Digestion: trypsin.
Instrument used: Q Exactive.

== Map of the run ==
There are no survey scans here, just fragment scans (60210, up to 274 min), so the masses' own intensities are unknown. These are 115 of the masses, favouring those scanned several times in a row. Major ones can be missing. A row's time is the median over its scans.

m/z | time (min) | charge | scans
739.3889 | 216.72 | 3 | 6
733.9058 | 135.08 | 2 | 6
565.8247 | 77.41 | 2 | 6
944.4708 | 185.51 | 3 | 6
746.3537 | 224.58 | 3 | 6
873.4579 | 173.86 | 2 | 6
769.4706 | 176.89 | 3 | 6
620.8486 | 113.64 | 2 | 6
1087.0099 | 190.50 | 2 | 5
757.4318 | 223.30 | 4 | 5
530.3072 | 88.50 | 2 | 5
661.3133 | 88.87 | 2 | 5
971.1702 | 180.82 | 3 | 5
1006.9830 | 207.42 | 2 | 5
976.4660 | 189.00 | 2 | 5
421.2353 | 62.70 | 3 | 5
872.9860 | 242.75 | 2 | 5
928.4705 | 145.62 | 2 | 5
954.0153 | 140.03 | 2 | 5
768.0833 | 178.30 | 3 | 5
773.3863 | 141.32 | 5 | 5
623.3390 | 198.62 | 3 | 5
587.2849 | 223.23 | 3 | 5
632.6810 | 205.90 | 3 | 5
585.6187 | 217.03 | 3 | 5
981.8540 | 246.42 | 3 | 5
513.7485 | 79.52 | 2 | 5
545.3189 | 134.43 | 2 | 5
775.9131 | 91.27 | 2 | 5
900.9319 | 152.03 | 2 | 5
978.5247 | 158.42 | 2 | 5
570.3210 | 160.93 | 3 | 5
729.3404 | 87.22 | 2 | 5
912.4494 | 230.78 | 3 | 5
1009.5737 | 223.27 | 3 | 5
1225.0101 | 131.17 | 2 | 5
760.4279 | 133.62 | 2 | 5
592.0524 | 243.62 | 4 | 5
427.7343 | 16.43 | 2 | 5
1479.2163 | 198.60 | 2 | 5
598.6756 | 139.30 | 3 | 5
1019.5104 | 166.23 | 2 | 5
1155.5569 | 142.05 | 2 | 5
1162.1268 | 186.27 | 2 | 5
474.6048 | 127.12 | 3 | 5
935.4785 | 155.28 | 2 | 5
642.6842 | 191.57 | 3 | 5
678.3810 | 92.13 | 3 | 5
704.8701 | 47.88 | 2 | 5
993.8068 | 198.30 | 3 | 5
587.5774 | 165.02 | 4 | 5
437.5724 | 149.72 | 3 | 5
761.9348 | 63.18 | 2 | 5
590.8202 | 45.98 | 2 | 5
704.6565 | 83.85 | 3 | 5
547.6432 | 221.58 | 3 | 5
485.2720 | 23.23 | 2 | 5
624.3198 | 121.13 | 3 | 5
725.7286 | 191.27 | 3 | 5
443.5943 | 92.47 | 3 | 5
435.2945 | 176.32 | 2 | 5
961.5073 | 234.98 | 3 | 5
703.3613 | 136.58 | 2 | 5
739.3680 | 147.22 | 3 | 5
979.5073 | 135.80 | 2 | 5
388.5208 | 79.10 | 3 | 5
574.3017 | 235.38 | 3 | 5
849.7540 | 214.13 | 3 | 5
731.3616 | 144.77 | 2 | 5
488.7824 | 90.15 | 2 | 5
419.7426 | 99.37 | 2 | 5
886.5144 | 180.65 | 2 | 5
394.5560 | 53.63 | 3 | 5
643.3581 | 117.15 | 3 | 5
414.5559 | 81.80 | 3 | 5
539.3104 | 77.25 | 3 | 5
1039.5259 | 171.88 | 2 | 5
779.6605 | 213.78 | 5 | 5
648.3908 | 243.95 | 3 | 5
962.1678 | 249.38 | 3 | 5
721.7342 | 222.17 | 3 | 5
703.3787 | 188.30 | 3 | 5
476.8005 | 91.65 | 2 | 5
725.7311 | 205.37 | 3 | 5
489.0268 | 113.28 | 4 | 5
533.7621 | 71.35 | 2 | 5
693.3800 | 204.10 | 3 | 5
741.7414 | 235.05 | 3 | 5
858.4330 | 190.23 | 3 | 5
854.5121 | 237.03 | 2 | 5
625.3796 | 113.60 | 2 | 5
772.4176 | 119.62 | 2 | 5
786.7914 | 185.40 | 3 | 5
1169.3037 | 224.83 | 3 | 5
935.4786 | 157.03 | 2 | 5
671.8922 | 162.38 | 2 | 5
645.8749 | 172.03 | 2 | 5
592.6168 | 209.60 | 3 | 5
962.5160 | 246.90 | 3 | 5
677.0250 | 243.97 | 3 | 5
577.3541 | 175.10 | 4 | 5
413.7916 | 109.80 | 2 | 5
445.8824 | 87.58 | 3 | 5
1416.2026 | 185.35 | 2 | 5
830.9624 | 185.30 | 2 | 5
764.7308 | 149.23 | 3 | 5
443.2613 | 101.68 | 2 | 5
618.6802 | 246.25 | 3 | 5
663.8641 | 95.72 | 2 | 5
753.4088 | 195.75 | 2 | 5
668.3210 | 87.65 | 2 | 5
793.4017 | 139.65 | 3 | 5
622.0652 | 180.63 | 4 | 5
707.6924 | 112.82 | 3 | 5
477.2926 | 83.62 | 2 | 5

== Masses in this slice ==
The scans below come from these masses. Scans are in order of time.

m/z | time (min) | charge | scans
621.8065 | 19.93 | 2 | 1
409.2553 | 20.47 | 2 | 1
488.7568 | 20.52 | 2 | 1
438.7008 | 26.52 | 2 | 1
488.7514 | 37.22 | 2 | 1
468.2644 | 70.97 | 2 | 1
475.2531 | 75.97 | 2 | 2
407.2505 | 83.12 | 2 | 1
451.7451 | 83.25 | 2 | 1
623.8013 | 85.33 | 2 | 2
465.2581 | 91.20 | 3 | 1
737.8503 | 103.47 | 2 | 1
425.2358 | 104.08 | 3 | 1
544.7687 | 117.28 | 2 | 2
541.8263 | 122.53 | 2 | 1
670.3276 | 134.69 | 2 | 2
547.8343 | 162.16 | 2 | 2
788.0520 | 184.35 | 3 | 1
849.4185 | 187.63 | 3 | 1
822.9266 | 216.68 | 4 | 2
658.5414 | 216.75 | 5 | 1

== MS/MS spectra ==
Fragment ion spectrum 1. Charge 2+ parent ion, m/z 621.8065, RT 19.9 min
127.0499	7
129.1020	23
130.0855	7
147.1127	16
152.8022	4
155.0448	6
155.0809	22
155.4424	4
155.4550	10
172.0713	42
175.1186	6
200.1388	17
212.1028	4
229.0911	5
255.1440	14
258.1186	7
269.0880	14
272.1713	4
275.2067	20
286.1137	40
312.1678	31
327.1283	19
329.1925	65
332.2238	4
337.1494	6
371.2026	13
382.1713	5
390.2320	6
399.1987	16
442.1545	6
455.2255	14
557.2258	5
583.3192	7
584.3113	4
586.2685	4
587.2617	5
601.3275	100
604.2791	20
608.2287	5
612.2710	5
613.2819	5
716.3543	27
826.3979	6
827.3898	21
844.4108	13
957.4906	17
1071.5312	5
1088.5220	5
Rank 1: GNNLQDPNN(deam)KK [fairly confident]
Peak labels:
mz,ion
147.1127,y1
275.2067,y2
390.2320,y3
601.3275,y5
716.3543,y6
844.4108,y7
957.4906,y8
1071.5312,y9
172.0713,b2
286.1137,b3
399.1987,b4
129.1020,y1-H2O
130.0855,y1-NH3
826.3979,y7-H2O
827.3898,y7-NH3
155.0448,b2-NH3
269.0880,b3-NH3
382.1713,b4-NH3
258.1186,a3
371.2026,a4
613.2819,precursor-NH3++
212.1028,int(PN)
229.0911,int(NN)
327.1283,int(DPN)
442.1545,int(DPNN(deam))
455.2255,int(PNN(deam)K)

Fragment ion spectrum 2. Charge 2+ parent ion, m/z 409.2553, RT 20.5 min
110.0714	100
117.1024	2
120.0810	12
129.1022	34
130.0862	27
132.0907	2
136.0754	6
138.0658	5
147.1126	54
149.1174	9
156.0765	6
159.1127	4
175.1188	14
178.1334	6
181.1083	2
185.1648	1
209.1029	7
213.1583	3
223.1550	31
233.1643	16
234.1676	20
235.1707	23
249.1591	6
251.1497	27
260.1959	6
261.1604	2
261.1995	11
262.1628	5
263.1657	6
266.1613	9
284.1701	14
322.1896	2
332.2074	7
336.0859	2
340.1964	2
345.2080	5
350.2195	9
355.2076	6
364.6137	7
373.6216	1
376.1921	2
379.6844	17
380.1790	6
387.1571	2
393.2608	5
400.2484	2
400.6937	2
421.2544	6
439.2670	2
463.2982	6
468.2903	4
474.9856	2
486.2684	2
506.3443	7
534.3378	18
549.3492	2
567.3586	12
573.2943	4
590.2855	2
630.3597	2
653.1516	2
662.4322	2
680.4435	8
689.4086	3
Rank 1: HLVLAHK [confident]
Peak labels:
mz,ion
147.1126,y1
284.1701,y2
355.2076,y3
468.2903,y4
567.3586,y5
680.4435,y6
251.1497,b2
350.2195,b3
463.2982,b4
534.3378,b5
129.1022,y1-H2O
130.0862,y1-NH3
266.1613,y2-H2O
332.2074,b3-H2O
223.1550,a2
506.3443,a5
400.2484,precursor-H2O++
181.1083,int(AH-CO)
185.1648,int(LV-CO)
209.1029,int(AH)
213.1583,int(LV)
421.2544,int(VLAH)
110.0714,imm H

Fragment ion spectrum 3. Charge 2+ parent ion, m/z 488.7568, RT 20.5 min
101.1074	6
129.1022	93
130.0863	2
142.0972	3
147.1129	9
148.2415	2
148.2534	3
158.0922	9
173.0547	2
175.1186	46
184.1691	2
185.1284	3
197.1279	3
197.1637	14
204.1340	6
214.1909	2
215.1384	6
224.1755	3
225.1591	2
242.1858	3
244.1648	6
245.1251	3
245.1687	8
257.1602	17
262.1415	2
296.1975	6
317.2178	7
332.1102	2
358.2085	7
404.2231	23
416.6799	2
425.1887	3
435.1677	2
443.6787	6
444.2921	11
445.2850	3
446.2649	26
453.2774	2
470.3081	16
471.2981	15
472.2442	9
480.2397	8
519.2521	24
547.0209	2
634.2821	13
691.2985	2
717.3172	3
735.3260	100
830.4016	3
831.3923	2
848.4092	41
Rank 1: KITDDAASR [confident]
Peak labels:
mz,ion
175.1186,y1
404.2231,y4
519.2521,y5
634.2821,y6
735.3260,y7
848.4092,y8
242.1858,b2
158.0922,y1-NH3
245.1251,y2-NH3
717.3172,y7-H2O
830.4016,y8-H2O
224.1755,b2-H2O
225.1591,b2-NH3
101.1074,a1
214.1909,a2
480.2397,precursor-NH3++
197.1279,int(IT-H2O)
215.1384,int(IT)
332.1102,int(TDD)

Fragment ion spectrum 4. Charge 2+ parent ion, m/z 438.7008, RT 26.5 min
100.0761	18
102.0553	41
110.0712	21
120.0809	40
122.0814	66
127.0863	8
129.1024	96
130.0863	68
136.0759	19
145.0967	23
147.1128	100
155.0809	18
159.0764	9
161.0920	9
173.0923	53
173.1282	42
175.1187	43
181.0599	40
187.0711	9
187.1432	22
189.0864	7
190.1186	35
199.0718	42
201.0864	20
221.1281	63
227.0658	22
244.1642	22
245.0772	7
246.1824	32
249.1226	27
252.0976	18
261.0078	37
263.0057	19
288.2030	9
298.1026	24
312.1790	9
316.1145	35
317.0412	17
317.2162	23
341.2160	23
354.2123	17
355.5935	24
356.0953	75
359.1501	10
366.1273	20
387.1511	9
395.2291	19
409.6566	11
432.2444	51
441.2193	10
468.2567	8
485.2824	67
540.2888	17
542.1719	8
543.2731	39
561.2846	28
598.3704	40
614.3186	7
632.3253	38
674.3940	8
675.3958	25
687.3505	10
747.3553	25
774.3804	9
Rank 1: EDAEDAVK [confident]
Peak labels:
mz,ion
147.1128,y1
246.1824,y2
317.2162,y3
432.2444,y4
561.2846,y5
632.3253,y6
747.3553,y7
245.0772,b2
316.1145,b3
129.1024,y1-H2O
130.0863,y1-NH3
543.2731,y5-H2O
614.3186,y6-H2O
227.0658,b2-H2O
298.1026,b3-H2O
542.1719,b5-H2O
102.0553,a1
387.1511,int(AEDA)

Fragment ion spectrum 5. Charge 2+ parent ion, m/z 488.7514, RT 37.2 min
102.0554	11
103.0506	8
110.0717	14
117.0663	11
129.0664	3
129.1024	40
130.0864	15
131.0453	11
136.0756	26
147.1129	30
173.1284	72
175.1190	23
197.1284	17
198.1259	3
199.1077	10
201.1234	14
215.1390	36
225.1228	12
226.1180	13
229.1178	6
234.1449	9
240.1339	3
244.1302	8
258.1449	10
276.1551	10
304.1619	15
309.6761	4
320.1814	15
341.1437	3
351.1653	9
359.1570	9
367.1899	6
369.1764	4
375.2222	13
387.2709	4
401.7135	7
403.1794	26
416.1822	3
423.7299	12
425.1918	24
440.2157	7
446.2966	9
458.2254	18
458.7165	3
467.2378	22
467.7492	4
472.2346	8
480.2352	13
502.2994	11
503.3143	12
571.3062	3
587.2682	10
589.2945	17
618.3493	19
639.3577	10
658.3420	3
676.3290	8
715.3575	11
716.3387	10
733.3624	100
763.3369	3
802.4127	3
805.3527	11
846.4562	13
Rank 1: (carb)-SLDDKVEK [fairly confident]
Peak labels:
mz,ion
147.1129,y1
276.1551,y2
375.2222,y3
503.3143,y4
618.3493,y5
309.6761,y5++
733.3624,y6
367.1899,y6++
846.4562,y7
423.7299,y7++
131.0453,b1
244.1302,b2
359.1570,b3
129.1024,y1-H2O
130.0864,y1-NH3
258.1449,y2-H2O
715.3575,y6-H2O
716.3387,y6-NH3
226.1180,b2-H2O
341.1437,b3-H2O
103.0506,a1
480.2352,precursor-NH3++
458.2254,int(DDKV)
102.0554,imm E

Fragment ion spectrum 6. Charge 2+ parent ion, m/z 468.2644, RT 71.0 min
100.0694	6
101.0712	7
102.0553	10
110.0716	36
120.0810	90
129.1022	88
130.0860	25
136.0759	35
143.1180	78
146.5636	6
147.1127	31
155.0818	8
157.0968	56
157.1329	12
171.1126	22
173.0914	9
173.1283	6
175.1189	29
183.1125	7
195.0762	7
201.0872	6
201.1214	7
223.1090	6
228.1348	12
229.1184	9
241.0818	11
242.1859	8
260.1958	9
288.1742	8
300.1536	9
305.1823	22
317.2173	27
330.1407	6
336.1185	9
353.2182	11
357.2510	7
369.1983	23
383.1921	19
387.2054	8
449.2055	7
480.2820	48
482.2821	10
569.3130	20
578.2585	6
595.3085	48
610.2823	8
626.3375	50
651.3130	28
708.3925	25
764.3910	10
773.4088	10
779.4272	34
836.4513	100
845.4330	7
Rank 1: VGALDYGLK [confident]
Peak labels:
mz,ion
147.1127,y1
260.1958,y2
317.2173,y3
480.2820,y4
595.3085,y5
708.3925,y6
779.4272,y7
836.4513,y8
157.0968,b2
228.1348,b3
130.0860,y1-NH3
242.1859,y2-H2O
129.1022,a2
143.1180,int(GL-CO)
171.1126,int(GL)
201.1214,int(LD-CO)
229.1184,int(LD)
300.1536,int(ALD)
336.1185,int(DYG)
449.2055,int(LDYG)
136.0759,imm Y

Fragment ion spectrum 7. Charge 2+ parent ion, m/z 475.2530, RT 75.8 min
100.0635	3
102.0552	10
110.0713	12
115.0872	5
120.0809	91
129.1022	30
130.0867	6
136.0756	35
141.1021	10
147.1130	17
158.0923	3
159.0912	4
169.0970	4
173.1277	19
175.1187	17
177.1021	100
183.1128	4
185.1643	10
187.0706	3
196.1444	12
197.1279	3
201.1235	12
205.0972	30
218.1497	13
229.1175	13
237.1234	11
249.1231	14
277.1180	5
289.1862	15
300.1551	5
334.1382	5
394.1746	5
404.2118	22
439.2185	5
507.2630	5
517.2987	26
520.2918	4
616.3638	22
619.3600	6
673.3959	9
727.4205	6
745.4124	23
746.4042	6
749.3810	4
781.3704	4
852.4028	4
Rank 1: GFEVIDAAK [confident]
Peak labels:
mz,ion
147.1130,y1
218.1497,y2
289.1862,y3
404.2118,y4
517.2987,y5
616.3638,y6
745.4124,y7
205.0972,b2
334.1382,b3
129.1022,y1-H2O
130.0867,y1-NH3
201.1235,y2-NH3
177.1021,a2
187.0706,int(DA)
229.1175,int(EV)
249.1231,int(FE-CO)
277.1180,int(FE)
300.1551,int(IDA)
102.0552,imm E
120.0809,imm F

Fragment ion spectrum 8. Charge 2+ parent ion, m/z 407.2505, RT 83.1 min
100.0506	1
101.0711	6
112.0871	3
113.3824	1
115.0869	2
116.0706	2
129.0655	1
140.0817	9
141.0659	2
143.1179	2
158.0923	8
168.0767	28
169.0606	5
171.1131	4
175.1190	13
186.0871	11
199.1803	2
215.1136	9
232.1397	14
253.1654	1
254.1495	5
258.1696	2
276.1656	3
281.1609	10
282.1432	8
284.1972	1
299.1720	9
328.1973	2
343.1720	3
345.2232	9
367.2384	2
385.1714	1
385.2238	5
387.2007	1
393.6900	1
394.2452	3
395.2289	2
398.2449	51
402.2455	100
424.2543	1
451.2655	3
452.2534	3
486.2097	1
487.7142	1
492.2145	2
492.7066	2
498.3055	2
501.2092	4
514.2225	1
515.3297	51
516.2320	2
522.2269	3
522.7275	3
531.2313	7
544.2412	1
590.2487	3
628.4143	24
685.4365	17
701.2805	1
Rank 1: QGLLGLGR [confident]
Peak labels:
mz,ion
175.1190,y1
232.1397,y2
345.2232,y3
402.2455,y4
515.3297,y5
258.1696,y5++
628.4143,y6
685.4365,y7
186.0871,b2
299.1720,b3
215.1136,y2-NH3
328.1973,y3-NH3
385.2238,y4-NH3
498.3055,y5-NH3
168.0767,b2-H2O
169.0606,b2-NH3
281.1609,b3-H2O
282.1432,b3-NH3
394.2452,b4-H2O
395.2289,b4-NH3
451.2655,b5-H2O
452.2534,b5-NH3
101.0711,a1
158.0923,a2
398.2449,precursor-H2O++
143.1179,int(GL-CO)
171.1131,int(GL)
284.1972,int(GLL)
112.0871,imm R-NH3

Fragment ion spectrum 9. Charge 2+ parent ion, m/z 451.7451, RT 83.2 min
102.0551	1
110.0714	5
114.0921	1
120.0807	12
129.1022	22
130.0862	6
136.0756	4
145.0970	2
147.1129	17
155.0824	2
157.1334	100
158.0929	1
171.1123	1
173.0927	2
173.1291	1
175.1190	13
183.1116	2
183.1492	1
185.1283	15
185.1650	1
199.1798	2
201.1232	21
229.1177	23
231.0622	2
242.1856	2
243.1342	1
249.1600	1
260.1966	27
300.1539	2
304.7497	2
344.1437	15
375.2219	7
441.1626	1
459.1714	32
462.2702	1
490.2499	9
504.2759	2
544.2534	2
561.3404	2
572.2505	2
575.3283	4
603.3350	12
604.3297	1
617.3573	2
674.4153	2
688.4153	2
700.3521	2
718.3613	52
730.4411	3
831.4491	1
Rank 1: AIDLDDIK [confident]
Peak labels:
mz,ion
147.1129,y1
260.1966,y2
375.2219,y3
490.2499,y4
603.3350,y5
718.3613,y6
831.4491,y7
185.1283,b2
300.1539,b3
129.1022,y1-H2O
130.0862,y1-NH3
242.1856,y2-H2O
700.3521,y6-H2O
157.1334,a2
201.1232,int(ID-CO)
229.1177,int(ID)
231.0622,int(DD)
344.1437,int(DLD)
459.1714,int(DLDD)

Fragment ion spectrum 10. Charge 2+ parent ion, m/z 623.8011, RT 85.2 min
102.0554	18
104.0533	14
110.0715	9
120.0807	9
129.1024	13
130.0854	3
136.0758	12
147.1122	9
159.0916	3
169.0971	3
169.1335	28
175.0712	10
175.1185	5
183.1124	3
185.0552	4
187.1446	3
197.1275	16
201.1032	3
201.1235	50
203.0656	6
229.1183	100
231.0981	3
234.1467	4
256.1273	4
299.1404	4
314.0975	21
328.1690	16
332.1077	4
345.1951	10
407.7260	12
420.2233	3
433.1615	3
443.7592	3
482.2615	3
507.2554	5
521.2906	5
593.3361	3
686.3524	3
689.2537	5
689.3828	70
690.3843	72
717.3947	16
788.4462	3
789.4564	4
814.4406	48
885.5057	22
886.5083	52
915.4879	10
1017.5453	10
Rank 1: DSETPPLSSWK [confident]
Peak labels:
mz,ion
147.1122,y1
420.2233,y3
507.2554,y4
717.3947,y6
814.4406,y7
407.7260,y7++
915.4879,y8
203.0656,b2
332.1077,b3
129.1024,y1-H2O
130.0854,y1-NH3
185.0552,b2-H2O
314.0975,b3-H2O
175.0712,a2
482.2615,int(PPLSS)
102.0554,imm E
159.0916,imm W

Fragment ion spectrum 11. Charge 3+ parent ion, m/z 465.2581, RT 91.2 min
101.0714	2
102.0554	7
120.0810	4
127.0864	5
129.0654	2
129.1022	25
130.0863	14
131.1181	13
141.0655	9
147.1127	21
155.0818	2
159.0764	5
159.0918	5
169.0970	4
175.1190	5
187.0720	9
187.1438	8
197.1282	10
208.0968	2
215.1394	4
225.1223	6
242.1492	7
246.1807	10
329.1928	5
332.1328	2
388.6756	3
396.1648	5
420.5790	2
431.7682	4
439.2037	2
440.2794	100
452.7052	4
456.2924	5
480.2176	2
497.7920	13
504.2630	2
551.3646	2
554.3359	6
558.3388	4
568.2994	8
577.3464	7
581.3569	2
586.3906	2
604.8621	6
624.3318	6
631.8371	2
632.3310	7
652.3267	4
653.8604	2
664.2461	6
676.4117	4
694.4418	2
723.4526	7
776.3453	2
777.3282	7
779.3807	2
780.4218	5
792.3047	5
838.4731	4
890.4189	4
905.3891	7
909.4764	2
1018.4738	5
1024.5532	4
Rank 1: LQQWDHNILVK [confident]
Peak labels:
mz,ion
147.1127,y1
246.1807,y2
586.3906,y5
723.4526,y6
838.4731,y7
1024.5532,y8
242.1492,b2
624.3318,b10++
129.1022,y1-H2O
130.0863,y1-NH3
504.2630,y8-NH3++
568.2994,y9-NH3++
631.8371,y10-H2O++
632.3310,y10-NH3++
225.1223,b2-NH3
905.3891,b7-NH3
452.7052,b7-H2O++
1018.4738,b8-NH3
480.2176,int(DHNI)
101.0714,imm Q
159.0918,imm W

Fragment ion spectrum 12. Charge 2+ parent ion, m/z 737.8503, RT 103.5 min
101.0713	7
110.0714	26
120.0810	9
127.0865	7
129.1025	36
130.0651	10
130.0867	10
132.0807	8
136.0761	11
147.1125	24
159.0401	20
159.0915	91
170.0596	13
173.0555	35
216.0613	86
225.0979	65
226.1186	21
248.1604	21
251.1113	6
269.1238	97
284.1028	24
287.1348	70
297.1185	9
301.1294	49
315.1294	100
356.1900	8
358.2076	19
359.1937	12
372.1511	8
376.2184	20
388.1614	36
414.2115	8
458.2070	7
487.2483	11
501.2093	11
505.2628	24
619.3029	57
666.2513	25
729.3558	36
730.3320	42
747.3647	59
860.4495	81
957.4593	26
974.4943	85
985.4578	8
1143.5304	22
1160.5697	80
Rank 1: (carb)-DGVWNLQNEQTK [fairly confident]
Peak labels:
mz,ion
147.1125,y1
248.1604,y2
376.2184,y3
505.2628,y4
619.3029,y5
747.3647,y6
860.4495,y7
974.4943,y8
1160.5697,y9
159.0401,b1
216.0613,b2
315.1294,b3
501.2093,b4
129.1025,y1-H2O
130.0867,y1-NH3
358.2076,y3-H2O
359.1937,y3-NH3
487.2483,y4-H2O
729.3558,y6-H2O
730.3320,y6-NH3
957.4593,y8-NH3
1143.5304,y9-NH3
297.1185,b3-H2O
287.1348,a3
301.1294,int(WN)
356.1900,int(NLQ)
372.1511,int(QNE)
414.2115,int(WNL)
101.0713,imm Q
159.0915,imm W

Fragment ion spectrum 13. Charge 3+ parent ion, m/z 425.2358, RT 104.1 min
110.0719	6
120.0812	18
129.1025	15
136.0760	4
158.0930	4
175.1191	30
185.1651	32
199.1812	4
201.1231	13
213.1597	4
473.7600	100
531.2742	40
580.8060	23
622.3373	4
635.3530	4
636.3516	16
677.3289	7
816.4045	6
Rank 1: IVDIREEIMR [confident]
Peak labels:
mz,ion
175.1191,y1
677.3289,y5
473.7600,y7++
531.2742,y8++
580.8060,y9++
213.1597,b2
158.0930,y1-NH3
816.4045,y6-NH3
185.1651,a2

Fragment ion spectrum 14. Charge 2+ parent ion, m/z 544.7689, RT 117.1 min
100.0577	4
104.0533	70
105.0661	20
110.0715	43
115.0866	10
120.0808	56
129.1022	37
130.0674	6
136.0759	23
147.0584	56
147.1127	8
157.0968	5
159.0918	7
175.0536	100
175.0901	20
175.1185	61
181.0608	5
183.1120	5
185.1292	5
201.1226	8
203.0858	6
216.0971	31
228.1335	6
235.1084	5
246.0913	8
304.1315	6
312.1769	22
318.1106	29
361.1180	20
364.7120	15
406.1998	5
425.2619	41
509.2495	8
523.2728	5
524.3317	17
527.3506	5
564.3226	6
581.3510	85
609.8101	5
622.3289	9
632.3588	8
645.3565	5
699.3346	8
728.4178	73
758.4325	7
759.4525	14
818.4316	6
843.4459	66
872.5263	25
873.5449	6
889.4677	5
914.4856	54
Rank 1: (carb)-MADFGVLHR [fairly confident]
Peak labels:
mz,ion
175.1185,y1
312.1769,y2
425.2619,y3
524.3317,y4
581.3510,y5
728.4178,y6
364.7120,y6++
843.4459,y7
914.4856,y8
175.0536,b1
246.0913,b2
361.1180,b3
564.3226,y5-NH3
147.0584,a1
129.1022,int(GV-CO)
157.0968,int(GV)
104.0533,imm M
110.0715,imm H
120.0808,imm F

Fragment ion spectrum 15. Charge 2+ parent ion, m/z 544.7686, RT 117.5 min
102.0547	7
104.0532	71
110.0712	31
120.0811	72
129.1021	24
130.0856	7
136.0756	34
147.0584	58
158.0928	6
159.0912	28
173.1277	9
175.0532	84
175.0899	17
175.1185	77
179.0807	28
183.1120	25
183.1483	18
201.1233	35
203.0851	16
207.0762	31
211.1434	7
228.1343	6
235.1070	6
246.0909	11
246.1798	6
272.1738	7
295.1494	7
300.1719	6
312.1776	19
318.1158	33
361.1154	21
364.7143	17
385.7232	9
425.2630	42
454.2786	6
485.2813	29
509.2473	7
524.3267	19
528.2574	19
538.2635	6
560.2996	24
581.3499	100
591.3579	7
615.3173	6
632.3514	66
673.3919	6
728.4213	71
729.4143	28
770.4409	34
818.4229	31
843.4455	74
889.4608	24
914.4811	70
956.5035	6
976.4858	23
Same precursor as scan 14 and at about the same time. Shared peaks include that scan's y2, y3, y4, y5, y6, y6++, y7 and y8.
Rank 1: (carb)-MADFGVLHR [fairly confident]
Peak labels:
mz,ion
175.1185,y1
312.1776,y2
425.2630,y3
524.3267,y4
581.3499,y5
728.4213,y6
364.7143,y6++
843.4455,y7
914.4811,y8
175.0532,b1
246.0909,b2
361.1154,b3
158.0928,y1-NH3
295.1494,y2-NH3
147.0584,a1
104.0532,imm M
110.0712,imm H
120.0811,imm F

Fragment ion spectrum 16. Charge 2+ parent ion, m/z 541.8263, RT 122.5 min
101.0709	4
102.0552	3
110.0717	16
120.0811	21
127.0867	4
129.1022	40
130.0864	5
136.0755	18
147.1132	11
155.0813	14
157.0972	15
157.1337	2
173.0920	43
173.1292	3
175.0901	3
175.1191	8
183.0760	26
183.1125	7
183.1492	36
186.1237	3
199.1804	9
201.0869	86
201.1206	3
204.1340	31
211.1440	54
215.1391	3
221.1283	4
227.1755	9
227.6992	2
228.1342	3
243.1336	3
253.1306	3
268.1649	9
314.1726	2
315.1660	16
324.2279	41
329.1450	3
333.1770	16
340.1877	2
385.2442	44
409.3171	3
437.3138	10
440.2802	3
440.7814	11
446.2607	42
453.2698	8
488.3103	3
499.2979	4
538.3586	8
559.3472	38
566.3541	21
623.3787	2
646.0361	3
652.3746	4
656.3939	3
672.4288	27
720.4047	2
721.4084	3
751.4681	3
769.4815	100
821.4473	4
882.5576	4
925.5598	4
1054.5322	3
Rank 1: EAIPLILEGK [confident]
Peak labels:
mz,ion
147.1132,y1
204.1340,y2
333.1770,y3
446.2607,y4
559.3472,y5
672.4288,y6
769.4815,y7
385.2442,y7++
882.5576,y8
201.0869,b2
314.1726,b3
129.1022,y1-H2O
130.0864,y1-NH3
186.1237,y2-H2O
315.1660,y3-H2O
751.4681,y7-H2O
183.0760,b2-H2O
102.0552,a1
173.0920,a2
183.1492,int(IP-CO)
199.1804,int(LI-CO)
211.1440,int(IP)
215.1391,int(LE-CO)
227.1755,int(LI)
243.1336,int(LE)
324.2279,int(IPL)
437.3138,int(IPLI)
566.3541,int(PLILE)
623.3787,int(PLILEG)

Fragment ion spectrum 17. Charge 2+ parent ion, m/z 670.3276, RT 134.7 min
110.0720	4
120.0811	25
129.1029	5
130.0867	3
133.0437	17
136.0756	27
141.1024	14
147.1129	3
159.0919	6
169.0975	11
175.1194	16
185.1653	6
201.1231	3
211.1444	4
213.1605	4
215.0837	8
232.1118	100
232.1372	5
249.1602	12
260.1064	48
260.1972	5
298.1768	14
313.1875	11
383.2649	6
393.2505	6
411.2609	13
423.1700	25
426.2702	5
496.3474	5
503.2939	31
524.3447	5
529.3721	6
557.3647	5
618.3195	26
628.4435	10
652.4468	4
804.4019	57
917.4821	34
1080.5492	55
Rank 1: C(cam)VYIWDLQSR [confident]
Peak labels:
mz,ion
175.1194,y1
503.2939,y4
618.3195,y5
804.4019,y6
917.4821,y7
1080.5492,y8
260.1064,b2
423.1700,b3
133.0437,a1
232.1118,a2
136.0756,imm Y
159.0919,imm W

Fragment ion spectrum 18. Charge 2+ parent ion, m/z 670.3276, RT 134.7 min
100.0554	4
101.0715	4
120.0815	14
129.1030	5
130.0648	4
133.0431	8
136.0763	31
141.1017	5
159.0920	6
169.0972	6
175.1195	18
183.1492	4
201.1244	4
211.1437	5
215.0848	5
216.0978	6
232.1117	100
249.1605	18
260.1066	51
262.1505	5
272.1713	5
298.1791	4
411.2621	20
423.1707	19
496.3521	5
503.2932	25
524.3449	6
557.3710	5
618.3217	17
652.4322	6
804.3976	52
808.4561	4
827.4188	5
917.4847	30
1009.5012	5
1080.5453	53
Same precursor as scan 17 and at about the same time. Recurring here: scan 17's b2, b3, y1, y4, y5, y6, y7 and y8.
Rank 1: C(cam)VYIWDLQSR [confident]
Peak labels:
mz,ion
175.1195,y1
262.1505,y2
503.2932,y4
618.3217,y5
804.3976,y6
917.4847,y7
1080.5453,y8
260.1066,b2
423.1707,b3
133.0431,a1
232.1117,a2
216.0978,int(QS)
101.0715,imm Q
136.0763,imm Y
159.0920,imm W

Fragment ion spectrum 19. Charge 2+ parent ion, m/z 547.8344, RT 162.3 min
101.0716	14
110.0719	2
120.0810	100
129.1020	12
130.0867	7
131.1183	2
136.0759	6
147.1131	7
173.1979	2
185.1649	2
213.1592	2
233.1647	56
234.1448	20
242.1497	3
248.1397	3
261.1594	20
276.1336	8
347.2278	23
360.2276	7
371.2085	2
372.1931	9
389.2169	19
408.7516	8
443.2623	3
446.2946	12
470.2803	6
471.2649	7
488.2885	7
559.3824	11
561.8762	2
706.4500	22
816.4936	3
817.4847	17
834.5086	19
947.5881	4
Rank 1: FLQFLVLSK [confident]
Peak labels:
mz,ion
147.1131,y1
234.1448,y2
347.2278,y3
446.2946,y4
559.3824,y5
706.4500,y6
834.5086,y7
947.5881,y8
261.1594,b2
389.2169,b3
129.1020,y1-H2O
130.0867,y1-NH3
816.4936,y7-H2O
817.4847,y7-NH3
408.7516,y7-H2O++
371.2085,b3-H2O
372.1931,b3-NH3
233.1647,a2
185.1649,int(LV-CO)
213.1592,int(LV)
242.1497,int(LQ)
248.1397,int(QF-CO)
276.1336,int(QF)
360.2276,int(FLV)
488.2885,int(QFLV)
101.0716,imm Q
120.0810,imm F

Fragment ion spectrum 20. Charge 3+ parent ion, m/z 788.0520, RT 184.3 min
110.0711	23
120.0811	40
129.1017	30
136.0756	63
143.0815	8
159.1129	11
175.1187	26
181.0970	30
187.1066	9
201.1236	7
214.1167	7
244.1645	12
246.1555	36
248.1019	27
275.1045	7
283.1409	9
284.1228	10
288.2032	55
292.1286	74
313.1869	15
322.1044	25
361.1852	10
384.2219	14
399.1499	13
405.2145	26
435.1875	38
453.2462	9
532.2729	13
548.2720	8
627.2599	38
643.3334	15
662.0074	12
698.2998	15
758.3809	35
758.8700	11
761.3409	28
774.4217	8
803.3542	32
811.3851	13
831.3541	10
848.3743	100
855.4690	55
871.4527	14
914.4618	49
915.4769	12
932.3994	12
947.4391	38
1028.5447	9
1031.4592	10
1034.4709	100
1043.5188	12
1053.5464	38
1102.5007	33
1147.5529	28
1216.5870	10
Rank 1: YQLPGEDLDALISVSNDEDLR [confident]
Peak labels:
mz,ion
175.1187,y1
288.2032,y2
532.2729,y4
761.3409,y6
848.3743,y7
947.4391,y8
1034.4709,y9
1147.5529,y10
292.1286,b2
405.2145,b3
803.3542,b7
1031.4592,b9
1102.5007,b10
831.3541,y7-NH3
275.1045,b2-NH3
159.1129,int(SV-CO)
187.1066,int(SV)
201.1236,int(IS)
284.1228,int(PGE)
399.1499,int(PGED)
627.2599,int(PGEDLD)
136.0756,imm Y

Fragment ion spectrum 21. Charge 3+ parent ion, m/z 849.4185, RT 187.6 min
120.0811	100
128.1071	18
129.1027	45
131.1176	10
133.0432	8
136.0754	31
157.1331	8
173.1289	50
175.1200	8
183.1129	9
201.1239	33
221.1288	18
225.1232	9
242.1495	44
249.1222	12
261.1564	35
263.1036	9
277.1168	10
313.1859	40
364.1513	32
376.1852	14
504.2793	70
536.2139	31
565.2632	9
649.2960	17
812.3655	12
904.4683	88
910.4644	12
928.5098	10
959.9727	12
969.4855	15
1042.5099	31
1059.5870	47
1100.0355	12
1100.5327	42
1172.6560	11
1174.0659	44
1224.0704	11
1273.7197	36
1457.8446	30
Rank 1: VTFDFEPFRPINASLYLC(cam)DNK [confident]
Peak labels:
mz,ion
261.1564,y2
376.1852,y3
536.2139,y4
649.2960,y5
812.3655,y6
904.4683,y15++
1042.5099,y17++
1100.0355,y18++
1224.0704,y20++
201.1239,b2
129.1027,y1-H2O
959.9727,y16-H2O++
183.1129,b2-H2O
173.1289,a2
221.1288,int(TF-CO)
249.1222,int(TF)
263.1036,int(FD)
277.1168,int(FE)
364.1513,int(TFD)
120.0811,imm F
133.0432,imm C(cam)
136.0754,imm Y

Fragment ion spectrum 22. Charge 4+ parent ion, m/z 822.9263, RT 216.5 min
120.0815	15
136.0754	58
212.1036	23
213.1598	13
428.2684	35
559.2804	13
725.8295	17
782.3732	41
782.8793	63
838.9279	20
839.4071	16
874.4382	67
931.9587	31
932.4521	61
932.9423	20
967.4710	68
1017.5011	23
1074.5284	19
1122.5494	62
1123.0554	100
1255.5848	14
Rank 1: VLEINLVTYPNVADAILANGMFSHYDRPR [fairly confident]
Peak labels:
mz,ion
428.2684,y3
725.8295,y12++
782.3732,y13++
838.9279,y14++
874.4382,y15++
931.9587,y16++
967.4710,y17++
1122.5494,y20++
213.1598,b2
212.1036,int(PN)
120.0815,imm F
136.0754,imm Y
782.8793,y13++ isotope
932.4521,y16++ isotope
1123.0554,y20++ isotope

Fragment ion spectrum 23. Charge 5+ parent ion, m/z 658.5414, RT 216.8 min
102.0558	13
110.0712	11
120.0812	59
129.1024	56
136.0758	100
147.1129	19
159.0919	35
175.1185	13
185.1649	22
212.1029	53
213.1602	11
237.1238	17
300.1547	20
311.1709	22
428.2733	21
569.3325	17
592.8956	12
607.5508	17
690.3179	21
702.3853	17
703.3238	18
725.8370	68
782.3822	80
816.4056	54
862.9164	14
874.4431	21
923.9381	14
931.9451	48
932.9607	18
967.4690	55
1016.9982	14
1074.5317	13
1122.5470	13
The same neutral mass as scan 22, in a different charge state and at about the same time. Shared peaks include that scan's b2, y3, y12++, y13++, y15++, y16++, y17++ and y20++.
Rank 1: VLEINLVTYPNVADAILANGMFSHYDRPR [fairly confident]
Peak labels:
mz,ion
175.1185,y1
428.2733,y3
690.3179,y11++
725.8370,y12++
782.3822,y13++
874.4431,y15++
931.9451,y16++
967.4690,y17++
1016.9982,y18++
1122.5470,y20++
213.1602,b2
569.3325,b5
185.1649,a2
212.1029,int(PN)
300.1547,int(DAI)
311.1709,int(PNV)
102.0558,imm E
110.0712,imm H
120.0812,imm F
136.0758,imm Y

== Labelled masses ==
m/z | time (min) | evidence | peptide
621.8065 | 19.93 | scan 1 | GNNLQDPNN(deam)KK
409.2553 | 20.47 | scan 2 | HLVLAHK
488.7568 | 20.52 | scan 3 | KITDDAASR
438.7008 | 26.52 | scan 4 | EDAEDAVK
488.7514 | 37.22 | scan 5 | (carb)-SLDDKVEK
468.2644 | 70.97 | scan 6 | VGALDYGLK
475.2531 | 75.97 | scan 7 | GFEVIDAAK
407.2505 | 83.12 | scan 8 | QGLLGLGR
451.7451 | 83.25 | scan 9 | AIDLDDIK
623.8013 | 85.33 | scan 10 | DSETPPLSSWK
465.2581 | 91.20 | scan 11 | LQQWDHNILVK
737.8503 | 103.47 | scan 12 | (carb)-DGVWNLQNEQTK
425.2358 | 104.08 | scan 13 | IVDIREEIMR
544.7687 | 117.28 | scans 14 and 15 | (carb)-MADFGVLHR
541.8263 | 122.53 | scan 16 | EAIPLILEGK
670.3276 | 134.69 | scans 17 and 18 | C(cam)VYIWDLQSR
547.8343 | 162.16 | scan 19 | FLQFLVLSK
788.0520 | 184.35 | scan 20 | YQLPGEDLDALISVSNDEDLR
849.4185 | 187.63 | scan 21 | VTFDFEPFRPINASLYLC(cam)DNK
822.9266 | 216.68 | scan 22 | VLEINLVTYPNVADAILANGMFSHYDRPR
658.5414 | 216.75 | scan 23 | VLEINLVTYPNVADAILANGMFSHYDRPR